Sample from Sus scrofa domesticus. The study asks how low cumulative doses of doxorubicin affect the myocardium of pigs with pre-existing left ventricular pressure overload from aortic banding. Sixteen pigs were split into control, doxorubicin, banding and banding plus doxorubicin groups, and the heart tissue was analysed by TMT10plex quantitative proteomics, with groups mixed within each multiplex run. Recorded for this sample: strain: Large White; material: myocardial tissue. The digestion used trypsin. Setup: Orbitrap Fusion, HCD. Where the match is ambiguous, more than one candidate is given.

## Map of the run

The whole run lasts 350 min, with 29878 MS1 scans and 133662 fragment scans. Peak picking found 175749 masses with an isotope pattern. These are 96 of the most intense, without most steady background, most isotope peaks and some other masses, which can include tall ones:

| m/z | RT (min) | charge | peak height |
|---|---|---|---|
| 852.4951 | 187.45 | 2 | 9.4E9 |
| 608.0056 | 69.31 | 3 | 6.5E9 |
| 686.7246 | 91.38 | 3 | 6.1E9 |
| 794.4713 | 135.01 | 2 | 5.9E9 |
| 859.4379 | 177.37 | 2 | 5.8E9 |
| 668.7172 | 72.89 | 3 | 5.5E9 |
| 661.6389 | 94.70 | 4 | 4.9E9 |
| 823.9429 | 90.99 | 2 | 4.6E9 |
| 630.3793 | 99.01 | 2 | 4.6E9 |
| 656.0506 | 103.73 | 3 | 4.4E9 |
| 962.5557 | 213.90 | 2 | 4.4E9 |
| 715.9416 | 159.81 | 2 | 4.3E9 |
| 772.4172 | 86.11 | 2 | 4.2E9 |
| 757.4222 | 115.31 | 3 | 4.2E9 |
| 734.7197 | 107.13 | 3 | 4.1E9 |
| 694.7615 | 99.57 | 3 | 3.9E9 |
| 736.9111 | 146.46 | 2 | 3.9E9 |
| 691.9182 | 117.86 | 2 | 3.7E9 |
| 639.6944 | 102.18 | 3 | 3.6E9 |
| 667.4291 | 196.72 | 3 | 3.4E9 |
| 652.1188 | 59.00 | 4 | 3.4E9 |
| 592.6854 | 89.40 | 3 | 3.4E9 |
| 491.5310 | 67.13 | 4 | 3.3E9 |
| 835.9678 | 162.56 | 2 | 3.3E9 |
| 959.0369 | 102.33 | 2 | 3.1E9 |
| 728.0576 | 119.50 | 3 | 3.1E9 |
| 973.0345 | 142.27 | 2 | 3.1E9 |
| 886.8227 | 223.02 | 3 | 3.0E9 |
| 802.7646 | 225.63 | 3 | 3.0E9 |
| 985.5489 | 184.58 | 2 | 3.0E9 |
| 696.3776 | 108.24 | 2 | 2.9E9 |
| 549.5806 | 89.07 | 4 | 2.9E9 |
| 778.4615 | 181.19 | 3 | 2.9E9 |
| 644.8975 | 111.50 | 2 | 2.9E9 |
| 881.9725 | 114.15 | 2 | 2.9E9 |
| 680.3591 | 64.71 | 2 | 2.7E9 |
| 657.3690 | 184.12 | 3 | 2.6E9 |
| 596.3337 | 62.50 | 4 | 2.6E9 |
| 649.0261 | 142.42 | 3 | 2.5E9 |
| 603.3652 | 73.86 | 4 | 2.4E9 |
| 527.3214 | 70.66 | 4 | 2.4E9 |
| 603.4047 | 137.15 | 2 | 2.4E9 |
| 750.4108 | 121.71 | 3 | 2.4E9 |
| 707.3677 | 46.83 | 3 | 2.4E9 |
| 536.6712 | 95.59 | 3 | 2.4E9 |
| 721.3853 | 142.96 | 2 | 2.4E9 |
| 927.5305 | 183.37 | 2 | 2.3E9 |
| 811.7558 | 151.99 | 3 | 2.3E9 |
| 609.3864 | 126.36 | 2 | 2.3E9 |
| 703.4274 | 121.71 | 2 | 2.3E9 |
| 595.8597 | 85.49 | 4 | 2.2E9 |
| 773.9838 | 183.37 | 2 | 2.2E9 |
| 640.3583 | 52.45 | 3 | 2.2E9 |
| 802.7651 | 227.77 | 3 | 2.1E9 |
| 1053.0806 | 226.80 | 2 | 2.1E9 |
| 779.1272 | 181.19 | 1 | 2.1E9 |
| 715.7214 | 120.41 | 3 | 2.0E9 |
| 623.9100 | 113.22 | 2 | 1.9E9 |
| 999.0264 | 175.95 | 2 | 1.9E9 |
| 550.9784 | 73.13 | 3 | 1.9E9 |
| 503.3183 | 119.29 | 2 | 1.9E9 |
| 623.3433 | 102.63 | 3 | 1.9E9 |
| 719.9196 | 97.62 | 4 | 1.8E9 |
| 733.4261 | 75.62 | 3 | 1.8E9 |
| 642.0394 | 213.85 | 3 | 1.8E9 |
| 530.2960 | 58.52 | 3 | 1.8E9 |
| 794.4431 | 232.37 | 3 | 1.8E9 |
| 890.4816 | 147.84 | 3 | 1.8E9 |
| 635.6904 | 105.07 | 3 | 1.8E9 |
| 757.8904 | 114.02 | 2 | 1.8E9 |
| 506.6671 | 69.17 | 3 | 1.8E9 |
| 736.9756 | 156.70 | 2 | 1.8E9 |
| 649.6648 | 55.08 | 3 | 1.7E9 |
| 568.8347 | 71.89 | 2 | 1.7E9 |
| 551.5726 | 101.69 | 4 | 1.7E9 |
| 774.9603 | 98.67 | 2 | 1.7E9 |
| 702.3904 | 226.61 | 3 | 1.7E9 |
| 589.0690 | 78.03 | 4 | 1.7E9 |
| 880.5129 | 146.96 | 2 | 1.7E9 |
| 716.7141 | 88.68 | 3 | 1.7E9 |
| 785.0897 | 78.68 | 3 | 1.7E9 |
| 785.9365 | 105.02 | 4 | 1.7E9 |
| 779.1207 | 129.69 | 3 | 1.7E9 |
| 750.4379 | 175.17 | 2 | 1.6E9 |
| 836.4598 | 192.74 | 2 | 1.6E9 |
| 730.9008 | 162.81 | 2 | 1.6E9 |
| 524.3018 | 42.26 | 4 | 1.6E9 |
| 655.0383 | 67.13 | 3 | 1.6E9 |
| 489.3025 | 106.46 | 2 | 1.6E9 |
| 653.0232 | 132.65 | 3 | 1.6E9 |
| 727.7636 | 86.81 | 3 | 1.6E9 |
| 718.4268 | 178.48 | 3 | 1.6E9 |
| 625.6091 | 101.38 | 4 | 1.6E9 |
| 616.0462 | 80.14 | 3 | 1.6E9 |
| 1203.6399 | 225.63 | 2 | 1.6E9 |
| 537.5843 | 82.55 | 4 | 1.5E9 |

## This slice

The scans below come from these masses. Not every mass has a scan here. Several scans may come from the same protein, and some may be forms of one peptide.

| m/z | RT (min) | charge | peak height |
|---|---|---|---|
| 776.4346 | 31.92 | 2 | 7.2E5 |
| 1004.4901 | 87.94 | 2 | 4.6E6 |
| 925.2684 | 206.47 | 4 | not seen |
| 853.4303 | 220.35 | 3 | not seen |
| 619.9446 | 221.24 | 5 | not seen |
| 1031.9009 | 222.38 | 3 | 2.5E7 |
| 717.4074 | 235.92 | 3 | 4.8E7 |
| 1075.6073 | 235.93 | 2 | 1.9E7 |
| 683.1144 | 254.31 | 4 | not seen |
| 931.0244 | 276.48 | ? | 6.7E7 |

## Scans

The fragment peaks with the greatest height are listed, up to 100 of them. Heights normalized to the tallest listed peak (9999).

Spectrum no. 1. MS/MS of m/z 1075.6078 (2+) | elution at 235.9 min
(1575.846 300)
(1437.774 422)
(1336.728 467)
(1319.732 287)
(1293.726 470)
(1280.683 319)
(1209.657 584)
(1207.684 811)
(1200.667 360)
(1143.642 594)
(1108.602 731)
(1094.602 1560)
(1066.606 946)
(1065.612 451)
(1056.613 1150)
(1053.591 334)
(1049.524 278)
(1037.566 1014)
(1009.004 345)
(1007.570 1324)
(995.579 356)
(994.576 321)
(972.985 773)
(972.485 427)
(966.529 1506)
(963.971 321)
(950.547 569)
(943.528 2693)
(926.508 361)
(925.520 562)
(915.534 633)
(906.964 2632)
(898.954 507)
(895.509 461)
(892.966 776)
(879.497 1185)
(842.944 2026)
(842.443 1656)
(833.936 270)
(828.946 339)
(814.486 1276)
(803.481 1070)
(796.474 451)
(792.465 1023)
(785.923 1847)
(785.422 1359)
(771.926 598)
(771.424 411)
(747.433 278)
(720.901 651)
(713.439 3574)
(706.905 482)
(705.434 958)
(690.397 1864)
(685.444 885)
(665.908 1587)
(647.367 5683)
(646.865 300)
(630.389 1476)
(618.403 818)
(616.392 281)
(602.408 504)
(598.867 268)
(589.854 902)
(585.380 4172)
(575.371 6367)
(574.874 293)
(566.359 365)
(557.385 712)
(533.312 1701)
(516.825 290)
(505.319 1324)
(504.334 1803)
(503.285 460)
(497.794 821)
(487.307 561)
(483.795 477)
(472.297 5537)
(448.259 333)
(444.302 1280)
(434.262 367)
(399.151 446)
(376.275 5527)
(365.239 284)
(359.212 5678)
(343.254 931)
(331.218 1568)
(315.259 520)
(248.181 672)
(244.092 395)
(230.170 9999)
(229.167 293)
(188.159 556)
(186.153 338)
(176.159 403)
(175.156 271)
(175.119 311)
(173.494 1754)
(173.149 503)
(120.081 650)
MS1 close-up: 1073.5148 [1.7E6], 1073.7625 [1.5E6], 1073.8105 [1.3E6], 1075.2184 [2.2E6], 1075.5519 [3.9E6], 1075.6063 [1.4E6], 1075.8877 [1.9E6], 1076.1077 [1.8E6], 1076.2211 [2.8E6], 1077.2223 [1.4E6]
Proposed sequence: (+229.16)-ELLQTELSGFLDAQK(+229.16) [very high, 99%]
Source protein: Protein S100-A1 (S100A1, A0A4X1W2E9)
Peak labels:
376.275  y1 +K(+229.16)
504.334  y2 +Q
575.371  y3 +A
690.397  y4 +D
803.481  y5 +L
950.547  y6 +F
1007.570  y7 +G
1094.602  y8 +S
1207.684  y9 +L
1336.728  y10 +E
1437.774  y11 +T
359.212  b1 +(+229.16)-E
472.297  b2 +L
585.380  b3 +L
713.439  b4 +Q
814.486  b5 +T
943.528  b6 +E
1056.613  b7 +L
1143.642  b8 +S
1200.667  b9 +G
1575.846  b12 +FLD
487.307  y2-NH3
796.474  b5-H2O
925.520  b6-H2O
926.508  b6-NH3
331.218  a1
444.302  a2
557.385  a3
685.444  a4
915.534  a6
1066.606  precursor-H2O²⁺
120.081  imm(F)
230.170  whole tag

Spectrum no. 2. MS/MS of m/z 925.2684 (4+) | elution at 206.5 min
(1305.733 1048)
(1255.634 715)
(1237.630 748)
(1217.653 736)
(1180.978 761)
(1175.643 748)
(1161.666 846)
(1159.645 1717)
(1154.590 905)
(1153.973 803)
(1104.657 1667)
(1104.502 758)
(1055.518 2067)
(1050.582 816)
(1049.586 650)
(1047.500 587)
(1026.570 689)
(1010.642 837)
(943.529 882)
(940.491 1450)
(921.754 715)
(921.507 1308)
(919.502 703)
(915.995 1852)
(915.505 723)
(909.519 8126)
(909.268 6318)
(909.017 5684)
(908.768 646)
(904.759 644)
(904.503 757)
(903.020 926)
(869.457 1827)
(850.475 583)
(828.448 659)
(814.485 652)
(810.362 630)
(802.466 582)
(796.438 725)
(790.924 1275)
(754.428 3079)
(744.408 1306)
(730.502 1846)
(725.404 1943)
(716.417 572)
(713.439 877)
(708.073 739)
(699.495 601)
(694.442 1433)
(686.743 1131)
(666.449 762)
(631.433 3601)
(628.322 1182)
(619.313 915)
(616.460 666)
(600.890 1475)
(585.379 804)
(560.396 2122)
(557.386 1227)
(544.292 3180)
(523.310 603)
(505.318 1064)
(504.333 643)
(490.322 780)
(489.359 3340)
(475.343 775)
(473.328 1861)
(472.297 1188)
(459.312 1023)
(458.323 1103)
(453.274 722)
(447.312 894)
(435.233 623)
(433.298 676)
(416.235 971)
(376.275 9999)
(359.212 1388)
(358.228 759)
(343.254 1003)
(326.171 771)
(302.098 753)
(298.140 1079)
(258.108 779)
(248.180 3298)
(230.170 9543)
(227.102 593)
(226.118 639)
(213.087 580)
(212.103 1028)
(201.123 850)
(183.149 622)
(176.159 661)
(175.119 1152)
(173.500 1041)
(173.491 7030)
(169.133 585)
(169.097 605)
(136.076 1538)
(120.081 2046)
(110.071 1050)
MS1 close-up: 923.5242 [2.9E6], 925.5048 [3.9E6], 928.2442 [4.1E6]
Proposed sequence: (+229.16)-ELLQTELSGFLDAQK(+229.16)DADAVDK(+229.16)VM(+15.99)K(+229.16) via the M+1 peak [high, 90%]
Source protein: Protein S100-A1 (S100A1, A0A4X1W2E9)
Peak labels:
376.275  y1 +K(+229.16)
523.310  y2 +M(+15.99)
490.322  y4²⁺ +K(+229.16)V
708.073  y13³⁺
359.212  b1 +(+229.16)-E
472.297  b2 +L
585.379  b3 +L
713.439  b4 +Q
814.485  b5 +T
943.529  b6 +E
1159.645  b17²⁺
459.312  y2-CH4SO
458.323  y4-CH4SO²⁺
557.386  a3
909.017  precursor-CH4SO⁴⁺
120.081  imm(F)
230.170  whole tag
909.268  precursor-CH4SO⁴⁺ 13C
909.519  precursor-CH4SO⁴⁺ 13C2

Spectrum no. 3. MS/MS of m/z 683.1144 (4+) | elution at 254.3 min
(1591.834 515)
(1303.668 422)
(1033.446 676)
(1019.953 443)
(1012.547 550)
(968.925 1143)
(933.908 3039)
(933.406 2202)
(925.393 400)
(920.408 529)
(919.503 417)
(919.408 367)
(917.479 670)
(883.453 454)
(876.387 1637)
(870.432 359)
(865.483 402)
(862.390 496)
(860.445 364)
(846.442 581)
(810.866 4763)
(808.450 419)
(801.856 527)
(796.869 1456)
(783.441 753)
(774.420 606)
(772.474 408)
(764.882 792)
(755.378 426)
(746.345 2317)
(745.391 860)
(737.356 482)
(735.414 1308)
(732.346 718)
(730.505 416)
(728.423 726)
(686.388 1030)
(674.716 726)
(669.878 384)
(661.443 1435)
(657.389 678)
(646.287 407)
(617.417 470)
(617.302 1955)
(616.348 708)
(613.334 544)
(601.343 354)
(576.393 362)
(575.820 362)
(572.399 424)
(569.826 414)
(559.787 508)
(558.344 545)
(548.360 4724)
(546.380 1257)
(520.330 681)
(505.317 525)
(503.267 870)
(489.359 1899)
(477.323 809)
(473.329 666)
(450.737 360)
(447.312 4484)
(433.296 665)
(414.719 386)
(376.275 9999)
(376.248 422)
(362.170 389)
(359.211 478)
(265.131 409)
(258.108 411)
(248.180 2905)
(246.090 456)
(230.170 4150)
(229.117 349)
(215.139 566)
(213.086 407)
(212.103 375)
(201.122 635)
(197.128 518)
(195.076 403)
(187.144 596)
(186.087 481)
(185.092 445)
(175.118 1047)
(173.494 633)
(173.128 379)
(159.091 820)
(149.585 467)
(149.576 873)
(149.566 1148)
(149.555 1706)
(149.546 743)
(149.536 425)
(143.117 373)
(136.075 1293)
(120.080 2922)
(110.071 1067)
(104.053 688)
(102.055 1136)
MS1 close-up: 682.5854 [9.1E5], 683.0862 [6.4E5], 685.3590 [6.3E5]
Proposed sequence: (+229.16)-GSELETAMETLINVFHAHSGK(+229.16) [very high, 99%]
Source protein: Protein S100-A1 (S100A1, A0A4X1W2E9)
Peak labels:
376.275  y1 +K(+229.16)
433.296  y2 +G
520.330  y3 +S
657.389  y4 +H
728.423  y5 +A
865.483  y6 +H
1012.547  y7 +F
613.334  y9²⁺ +NV
669.878  y10²⁺ +I
503.267  b3 +(+229.16)-GSE
616.348  b4 +L
745.391  b5 +E
846.442  b6 +T
917.479  b7 +A
102.055  imm(E)
104.053  imm(M)
110.071  imm(H)
120.080  imm(F)
230.170  whole tag

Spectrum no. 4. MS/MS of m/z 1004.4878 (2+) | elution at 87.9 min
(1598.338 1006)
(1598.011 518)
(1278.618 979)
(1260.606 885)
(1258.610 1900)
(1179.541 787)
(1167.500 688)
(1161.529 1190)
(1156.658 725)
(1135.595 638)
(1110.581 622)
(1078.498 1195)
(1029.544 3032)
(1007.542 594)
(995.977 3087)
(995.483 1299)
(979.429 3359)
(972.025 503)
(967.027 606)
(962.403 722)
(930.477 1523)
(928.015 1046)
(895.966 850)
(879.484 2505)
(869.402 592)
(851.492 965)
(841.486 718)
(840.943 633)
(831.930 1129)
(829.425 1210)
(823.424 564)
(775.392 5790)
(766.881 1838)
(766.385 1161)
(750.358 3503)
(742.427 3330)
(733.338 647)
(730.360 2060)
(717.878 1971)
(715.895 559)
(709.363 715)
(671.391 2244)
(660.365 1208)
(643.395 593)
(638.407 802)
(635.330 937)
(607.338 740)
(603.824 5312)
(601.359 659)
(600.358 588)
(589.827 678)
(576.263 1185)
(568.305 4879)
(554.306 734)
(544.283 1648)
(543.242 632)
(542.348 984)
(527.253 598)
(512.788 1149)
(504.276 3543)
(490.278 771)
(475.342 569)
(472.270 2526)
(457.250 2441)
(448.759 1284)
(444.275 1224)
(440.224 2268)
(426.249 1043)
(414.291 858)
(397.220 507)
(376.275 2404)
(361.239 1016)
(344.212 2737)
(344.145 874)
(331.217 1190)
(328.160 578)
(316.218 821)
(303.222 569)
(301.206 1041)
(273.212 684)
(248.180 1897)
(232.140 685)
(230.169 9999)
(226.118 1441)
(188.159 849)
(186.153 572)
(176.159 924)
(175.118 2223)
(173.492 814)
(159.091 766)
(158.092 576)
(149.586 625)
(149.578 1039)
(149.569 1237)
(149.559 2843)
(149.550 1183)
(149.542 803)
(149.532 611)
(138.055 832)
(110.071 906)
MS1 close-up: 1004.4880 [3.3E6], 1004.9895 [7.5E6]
Proposed sequence: (+229.16)-NQYDNDVTVWSPQGR [very high, 99%]
Source protein: Proteasome subunit alpha type (PSMA1, A0A8D1HZD4)
Peak labels:
175.118  y1 +R
232.140  y2 +G
457.250  y4 +PQ
544.283  y5 +S
730.360  y6 +W
829.425  y7 +V
930.477  y8 +T
1029.544  y9 +V
1258.610  y11 +ND
344.212  b1 +(+229.16)-N
472.270  b2 +Q
635.330  b3 +Y
750.358  b4 +D
979.429  b6 +ND
1078.498  b7 +V
1179.541  b8 +T
1278.618  b9 +V
158.092  y1-NH3
440.224  y4-NH3
527.253  y5-NH3
733.338  b4-NH3
962.403  b6-NH3
1161.529  b8-H2O
1260.606  b9-H2O
316.218  a1
444.275  a2
607.338  a3
995.483  precursor-H2O²⁺
995.977  precursor-NH3²⁺
159.091  imm(W)
230.169  whole tag

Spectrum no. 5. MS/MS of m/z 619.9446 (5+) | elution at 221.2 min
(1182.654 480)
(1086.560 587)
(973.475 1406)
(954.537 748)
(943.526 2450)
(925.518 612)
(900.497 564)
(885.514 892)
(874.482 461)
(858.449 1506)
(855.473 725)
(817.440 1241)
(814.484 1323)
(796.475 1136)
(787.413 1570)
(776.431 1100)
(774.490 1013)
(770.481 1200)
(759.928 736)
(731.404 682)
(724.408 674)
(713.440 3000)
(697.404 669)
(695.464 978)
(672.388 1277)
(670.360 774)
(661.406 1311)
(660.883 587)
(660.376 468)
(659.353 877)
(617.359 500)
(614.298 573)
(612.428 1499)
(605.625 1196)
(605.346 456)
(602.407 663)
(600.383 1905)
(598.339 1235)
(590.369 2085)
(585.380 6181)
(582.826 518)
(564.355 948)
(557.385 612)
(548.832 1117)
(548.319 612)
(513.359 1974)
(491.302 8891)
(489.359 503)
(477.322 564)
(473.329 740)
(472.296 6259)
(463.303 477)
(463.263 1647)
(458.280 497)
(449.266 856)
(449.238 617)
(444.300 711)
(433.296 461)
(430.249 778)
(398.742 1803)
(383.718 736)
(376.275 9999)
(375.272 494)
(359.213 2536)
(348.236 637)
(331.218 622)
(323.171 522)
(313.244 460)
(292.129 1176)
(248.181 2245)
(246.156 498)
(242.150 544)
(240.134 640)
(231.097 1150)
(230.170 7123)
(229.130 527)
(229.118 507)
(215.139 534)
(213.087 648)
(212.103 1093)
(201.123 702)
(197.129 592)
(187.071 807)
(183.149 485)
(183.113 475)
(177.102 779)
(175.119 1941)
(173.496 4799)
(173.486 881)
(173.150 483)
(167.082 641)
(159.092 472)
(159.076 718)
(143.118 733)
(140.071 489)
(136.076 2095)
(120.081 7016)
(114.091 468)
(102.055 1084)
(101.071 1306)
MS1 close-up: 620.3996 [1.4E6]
Proposed sequence: (+229.16)-ELLQTELSGFLDAQK(+229.16)DADAVDK(+229.16) via the M+2 peak [very high, 99%]
Source protein: Protein S100-A1 (S100A1, A0A4X1W2E9)
Peak labels:
376.275  y1 +K(+229.16)
491.302  y2 +D
246.156  y2²⁺
590.369  y3 +V
661.406  y4 +A
776.431  y5 +D
660.376  y8²⁺ +K(+229.16)DA
724.408  y9²⁺ +Q
759.928  y10²⁺ +A
817.440  y11²⁺ +D
359.213  b1 +(+229.16)-E
472.296  b2 +L
585.380  b3 +L
713.440  b4 +Q
814.484  b5 +T
943.526  b6 +E
796.475  b5-H2O
925.518  b6-H2O
1182.654  b9-H2O
331.218  a1
444.300  a2
557.385  a3
159.076  internal DA-CO
183.113  internal LS-H2O
187.071  internal DA
201.123  internal LS
213.087  internal TE-H2O
229.118  internal LD
231.097  internal TE
242.150  internal LQ
292.129  internal SGF
659.353  internal K(+229.16)DAD
672.388  internal DAQK(+229.16)
101.071  imm(Q)
102.055  imm(E)
120.081  imm(F)
230.170  whole tag
660.883  y8²⁺ 13C

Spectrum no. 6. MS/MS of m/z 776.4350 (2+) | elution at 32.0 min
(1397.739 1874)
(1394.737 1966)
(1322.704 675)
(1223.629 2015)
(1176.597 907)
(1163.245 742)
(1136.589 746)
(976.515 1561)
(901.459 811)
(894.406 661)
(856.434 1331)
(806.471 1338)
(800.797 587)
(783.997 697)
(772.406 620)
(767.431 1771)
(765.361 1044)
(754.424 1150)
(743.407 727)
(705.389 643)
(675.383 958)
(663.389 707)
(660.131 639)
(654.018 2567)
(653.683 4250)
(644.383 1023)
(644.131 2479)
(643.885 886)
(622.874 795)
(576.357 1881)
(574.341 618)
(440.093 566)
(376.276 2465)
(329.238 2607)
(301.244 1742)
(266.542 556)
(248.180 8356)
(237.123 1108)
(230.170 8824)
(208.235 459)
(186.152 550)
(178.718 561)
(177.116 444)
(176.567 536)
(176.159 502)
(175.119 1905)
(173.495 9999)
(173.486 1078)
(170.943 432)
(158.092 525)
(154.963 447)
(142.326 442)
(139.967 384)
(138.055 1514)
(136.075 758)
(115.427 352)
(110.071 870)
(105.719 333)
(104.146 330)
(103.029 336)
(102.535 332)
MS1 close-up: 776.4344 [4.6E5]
Proposed sequence: (+229.16)-VSGTTTAEAEK(+229.16) [very high, 99%]
Source protein: Synergin gamma (A0A480VXI9)
Peak labels:
376.276  y1 +K(+229.16)
576.357  y3 +AE
705.389  y4 +E
1136.589  y9
1223.629  y10 +S
329.238  b1 +(+229.16)-V
574.341  b4 +SGT
675.383  b5 +T
976.515  b8 +TAE
1176.597  b10 +AE
301.244  a1
767.431  precursor-H2O²⁺
230.170  whole tag

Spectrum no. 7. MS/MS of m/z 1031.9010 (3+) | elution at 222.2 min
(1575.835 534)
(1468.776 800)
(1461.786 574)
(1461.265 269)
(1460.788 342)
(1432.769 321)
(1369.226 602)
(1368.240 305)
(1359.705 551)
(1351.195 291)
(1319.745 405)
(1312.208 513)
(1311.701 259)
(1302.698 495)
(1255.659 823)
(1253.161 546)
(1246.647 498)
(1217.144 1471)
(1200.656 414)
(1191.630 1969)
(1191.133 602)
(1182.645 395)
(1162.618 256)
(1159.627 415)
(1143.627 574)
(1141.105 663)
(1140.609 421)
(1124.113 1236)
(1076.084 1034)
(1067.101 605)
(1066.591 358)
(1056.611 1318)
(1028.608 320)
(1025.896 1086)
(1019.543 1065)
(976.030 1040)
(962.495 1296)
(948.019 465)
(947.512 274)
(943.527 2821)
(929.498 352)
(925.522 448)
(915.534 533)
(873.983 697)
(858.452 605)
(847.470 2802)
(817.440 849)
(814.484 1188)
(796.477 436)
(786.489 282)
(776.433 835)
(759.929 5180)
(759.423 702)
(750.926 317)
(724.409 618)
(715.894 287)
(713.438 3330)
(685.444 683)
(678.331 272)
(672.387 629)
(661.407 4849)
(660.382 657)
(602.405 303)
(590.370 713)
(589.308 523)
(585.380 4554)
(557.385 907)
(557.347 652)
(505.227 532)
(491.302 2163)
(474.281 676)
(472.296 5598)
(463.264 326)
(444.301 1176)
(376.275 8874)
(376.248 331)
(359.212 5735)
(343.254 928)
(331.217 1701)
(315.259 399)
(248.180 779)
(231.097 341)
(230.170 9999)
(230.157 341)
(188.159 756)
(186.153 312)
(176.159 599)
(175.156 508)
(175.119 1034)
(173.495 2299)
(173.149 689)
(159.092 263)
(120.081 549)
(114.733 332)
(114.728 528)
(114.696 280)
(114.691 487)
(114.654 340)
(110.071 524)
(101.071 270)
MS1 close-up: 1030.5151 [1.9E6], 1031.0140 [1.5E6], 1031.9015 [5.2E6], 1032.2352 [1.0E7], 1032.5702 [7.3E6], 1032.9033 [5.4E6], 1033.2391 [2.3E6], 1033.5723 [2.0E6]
Compared with scan 1, the neutral mass is about 943.48 Da heavier. Recurring here: scan 1's b3, b4, b5, b6, b7, b9, b12 and y1.
Proposed sequence: (+229.16)-ELLQTELSGFLDAQK(+229.16)DADAVDK(+229.16) [very high, 99%]
Source protein: Protein S100-A1 (S100A1, A0A4X1W2E9)
Peak labels:
376.275  y1 +K(+229.16)
491.302  y2 +D
590.370  y3 +V
661.407  y4 +A
776.433  y5 +D
847.470  y6 +A
962.495  y7 +D
1319.745  y8 +K(+229.16)
660.382  y8²⁺
724.409  y9²⁺ +Q
759.929  y10²⁺ +A
817.440  y11²⁺ +D
873.983  y12²⁺ +L
947.512  y13²⁺ +F
976.030  y14²⁺ +G
1019.543  y15²⁺ +S
1076.084  y16²⁺ +L
1140.609  y17²⁺ +E
1191.133  y18²⁺ +T
1311.701  y20²⁺ +LQ
1368.240  y21²⁺ +L
359.212  b1 +(+229.16)-E
472.296  b2 +L
585.380  b3 +L
713.438  b4 +Q
814.484  b5 +T
943.527  b6 +E
1056.611  b7 +L
1200.656  b9 +SG
1575.835  b12 +FLD
1066.591  b15²⁺ +AQK(+229.16)
1124.113  b16²⁺ +D
1159.627  b17²⁺ +A
1217.144  b18²⁺ +D
1359.705  b21²⁺ +AVD
474.281  y2-NH3
715.894  y9-NH3²⁺
750.926  y10-H2O²⁺
1246.647  y19-NH3²⁺
1302.698  y20-H2O²⁺
796.477  b5-H2O
925.522  b6-H2O
1182.645  b9-H2O
1351.195  b21-NH3²⁺
331.217  a1
444.301  a2
557.385  a3
685.444  a4
786.489  a5
915.534  a6
1025.896  precursor-H2O³⁺
231.097  internal TE
672.387  internal DAQK(+229.16)
101.071  imm(Q)
120.081  imm(F)
230.170  whole tag
948.019  y13²⁺ 13C
1067.101  b15²⁺ 13C
1141.105  y17²⁺ 13C
1312.208  y20²⁺ 13C

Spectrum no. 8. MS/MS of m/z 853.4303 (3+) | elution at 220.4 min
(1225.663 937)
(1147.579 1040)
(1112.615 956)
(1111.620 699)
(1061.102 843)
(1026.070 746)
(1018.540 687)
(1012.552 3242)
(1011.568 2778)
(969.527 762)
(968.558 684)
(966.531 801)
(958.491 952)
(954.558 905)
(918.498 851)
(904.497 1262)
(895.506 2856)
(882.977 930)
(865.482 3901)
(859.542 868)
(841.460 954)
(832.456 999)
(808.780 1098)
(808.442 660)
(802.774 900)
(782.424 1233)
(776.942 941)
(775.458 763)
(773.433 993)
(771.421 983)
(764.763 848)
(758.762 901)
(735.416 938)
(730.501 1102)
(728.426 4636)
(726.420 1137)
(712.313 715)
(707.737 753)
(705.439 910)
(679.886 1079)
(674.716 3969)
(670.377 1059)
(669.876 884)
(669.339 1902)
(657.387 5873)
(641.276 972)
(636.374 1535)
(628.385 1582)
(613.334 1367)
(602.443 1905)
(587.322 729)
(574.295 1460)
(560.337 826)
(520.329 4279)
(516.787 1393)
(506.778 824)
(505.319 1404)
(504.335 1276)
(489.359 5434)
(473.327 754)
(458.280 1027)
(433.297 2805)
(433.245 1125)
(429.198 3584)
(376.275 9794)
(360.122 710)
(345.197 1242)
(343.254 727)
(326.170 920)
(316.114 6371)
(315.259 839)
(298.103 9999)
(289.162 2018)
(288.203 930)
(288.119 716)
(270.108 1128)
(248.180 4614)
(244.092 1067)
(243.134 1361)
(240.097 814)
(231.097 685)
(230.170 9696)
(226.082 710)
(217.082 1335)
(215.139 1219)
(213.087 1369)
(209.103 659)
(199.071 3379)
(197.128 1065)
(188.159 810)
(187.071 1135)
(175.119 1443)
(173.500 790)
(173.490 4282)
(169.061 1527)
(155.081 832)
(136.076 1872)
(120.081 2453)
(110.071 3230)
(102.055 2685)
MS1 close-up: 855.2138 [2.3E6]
Against scan 3, this peptide measures about 171.16 Da lighter. Recurring here: scan 3's y2, y3, y4, y5, y6, y7, y9²⁺ and y10²⁺.
Proposed sequence: (+42.01)-GSELETAM(+15.99)ETLINVFHAHSGK(+229.16) [very high, 99%]
Source protein: Protein S100-A1 (S100A1, A0A4X1W2E9)
Peak labels:
376.275  y1 +K(+229.16)
433.297  y2 +G
520.329  y3 +S
657.387  y4 +H
728.426  y5 +A
865.482  y6 +H
433.245  y6²⁺
1012.552  y7 +F
506.778  y7²⁺
1111.620  y8 +V
1225.663  y9 +N
613.334  y9²⁺
669.876  y10²⁺ +I
726.420  y11²⁺ +L
776.942  y12²⁺ +T
841.460  y13²⁺ +E
187.071  b2 +(+42.01)-GS
316.114  b3 +E
429.198  b4 +L
832.456  y13-H2O²⁺
169.061  b2-H2O
298.103  b3-H2O
641.276  b6-H2O
712.313  b7-H2O
288.119  a3
197.128  internal TL-H2O
199.071  internal SE-H2O
209.103  internal HA
213.087  internal ET-H2O
215.139  internal TL
217.082  internal SE
231.097  internal ET
243.134  internal EL
102.055  imm(E)
110.071  imm(H)
120.081  imm(F)
230.170  whole tag
670.377  y10²⁺ 13C
1112.615  y8 13C

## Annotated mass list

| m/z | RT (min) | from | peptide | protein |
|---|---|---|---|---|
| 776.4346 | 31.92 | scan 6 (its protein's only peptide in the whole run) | (+229.16)-VSGTTTAEAEK(+229.16) | Synergin gamma (A0A480VXI9) (rests on one peptide) |
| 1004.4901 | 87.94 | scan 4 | (+229.16)-NQYDNDVTVWSPQGR | PSMA1 |
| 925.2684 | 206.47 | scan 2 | (+229.16)-ELLQTELSGFLDAQK(+229.16)DADAVDK(+229.16)VM(+15.99)K(+229.16) via the M+1 peak | S100A1 |
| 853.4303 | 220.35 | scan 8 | (+42.01)-GSELETAM(+15.99)ETLINVFHAHSGK(+229.16) | S100A1 |
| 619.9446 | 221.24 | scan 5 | (+229.16)-ELLQTELSGFLDAQK(+229.16)DADAVDK(+229.16) via the M+2 peak | S100A1 |
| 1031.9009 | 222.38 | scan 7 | (+229.16)-ELLQTELSGFLDAQK(+229.16)DADAVDK(+229.16) | S100A1 |
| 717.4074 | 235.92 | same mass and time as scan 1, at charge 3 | (+229.16)-ELLQTELSGFLDAQK(+229.16) | S100A1 |
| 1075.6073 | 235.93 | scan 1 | (+229.16)-ELLQTELSGFLDAQK(+229.16) | S100A1 |
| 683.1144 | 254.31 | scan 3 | (+229.16)-GSELETAMETLINVFHAHSGK(+229.16) | S100A1 |
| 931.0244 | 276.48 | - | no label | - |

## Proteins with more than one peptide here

- Scans 1, 2, 3, 5, 7 and 8: 4 peptides of Protein S100-A1 (S100A1, A0A4X1W2E9). These scans cover residues 140-160 and 174-198 of its 232 residues.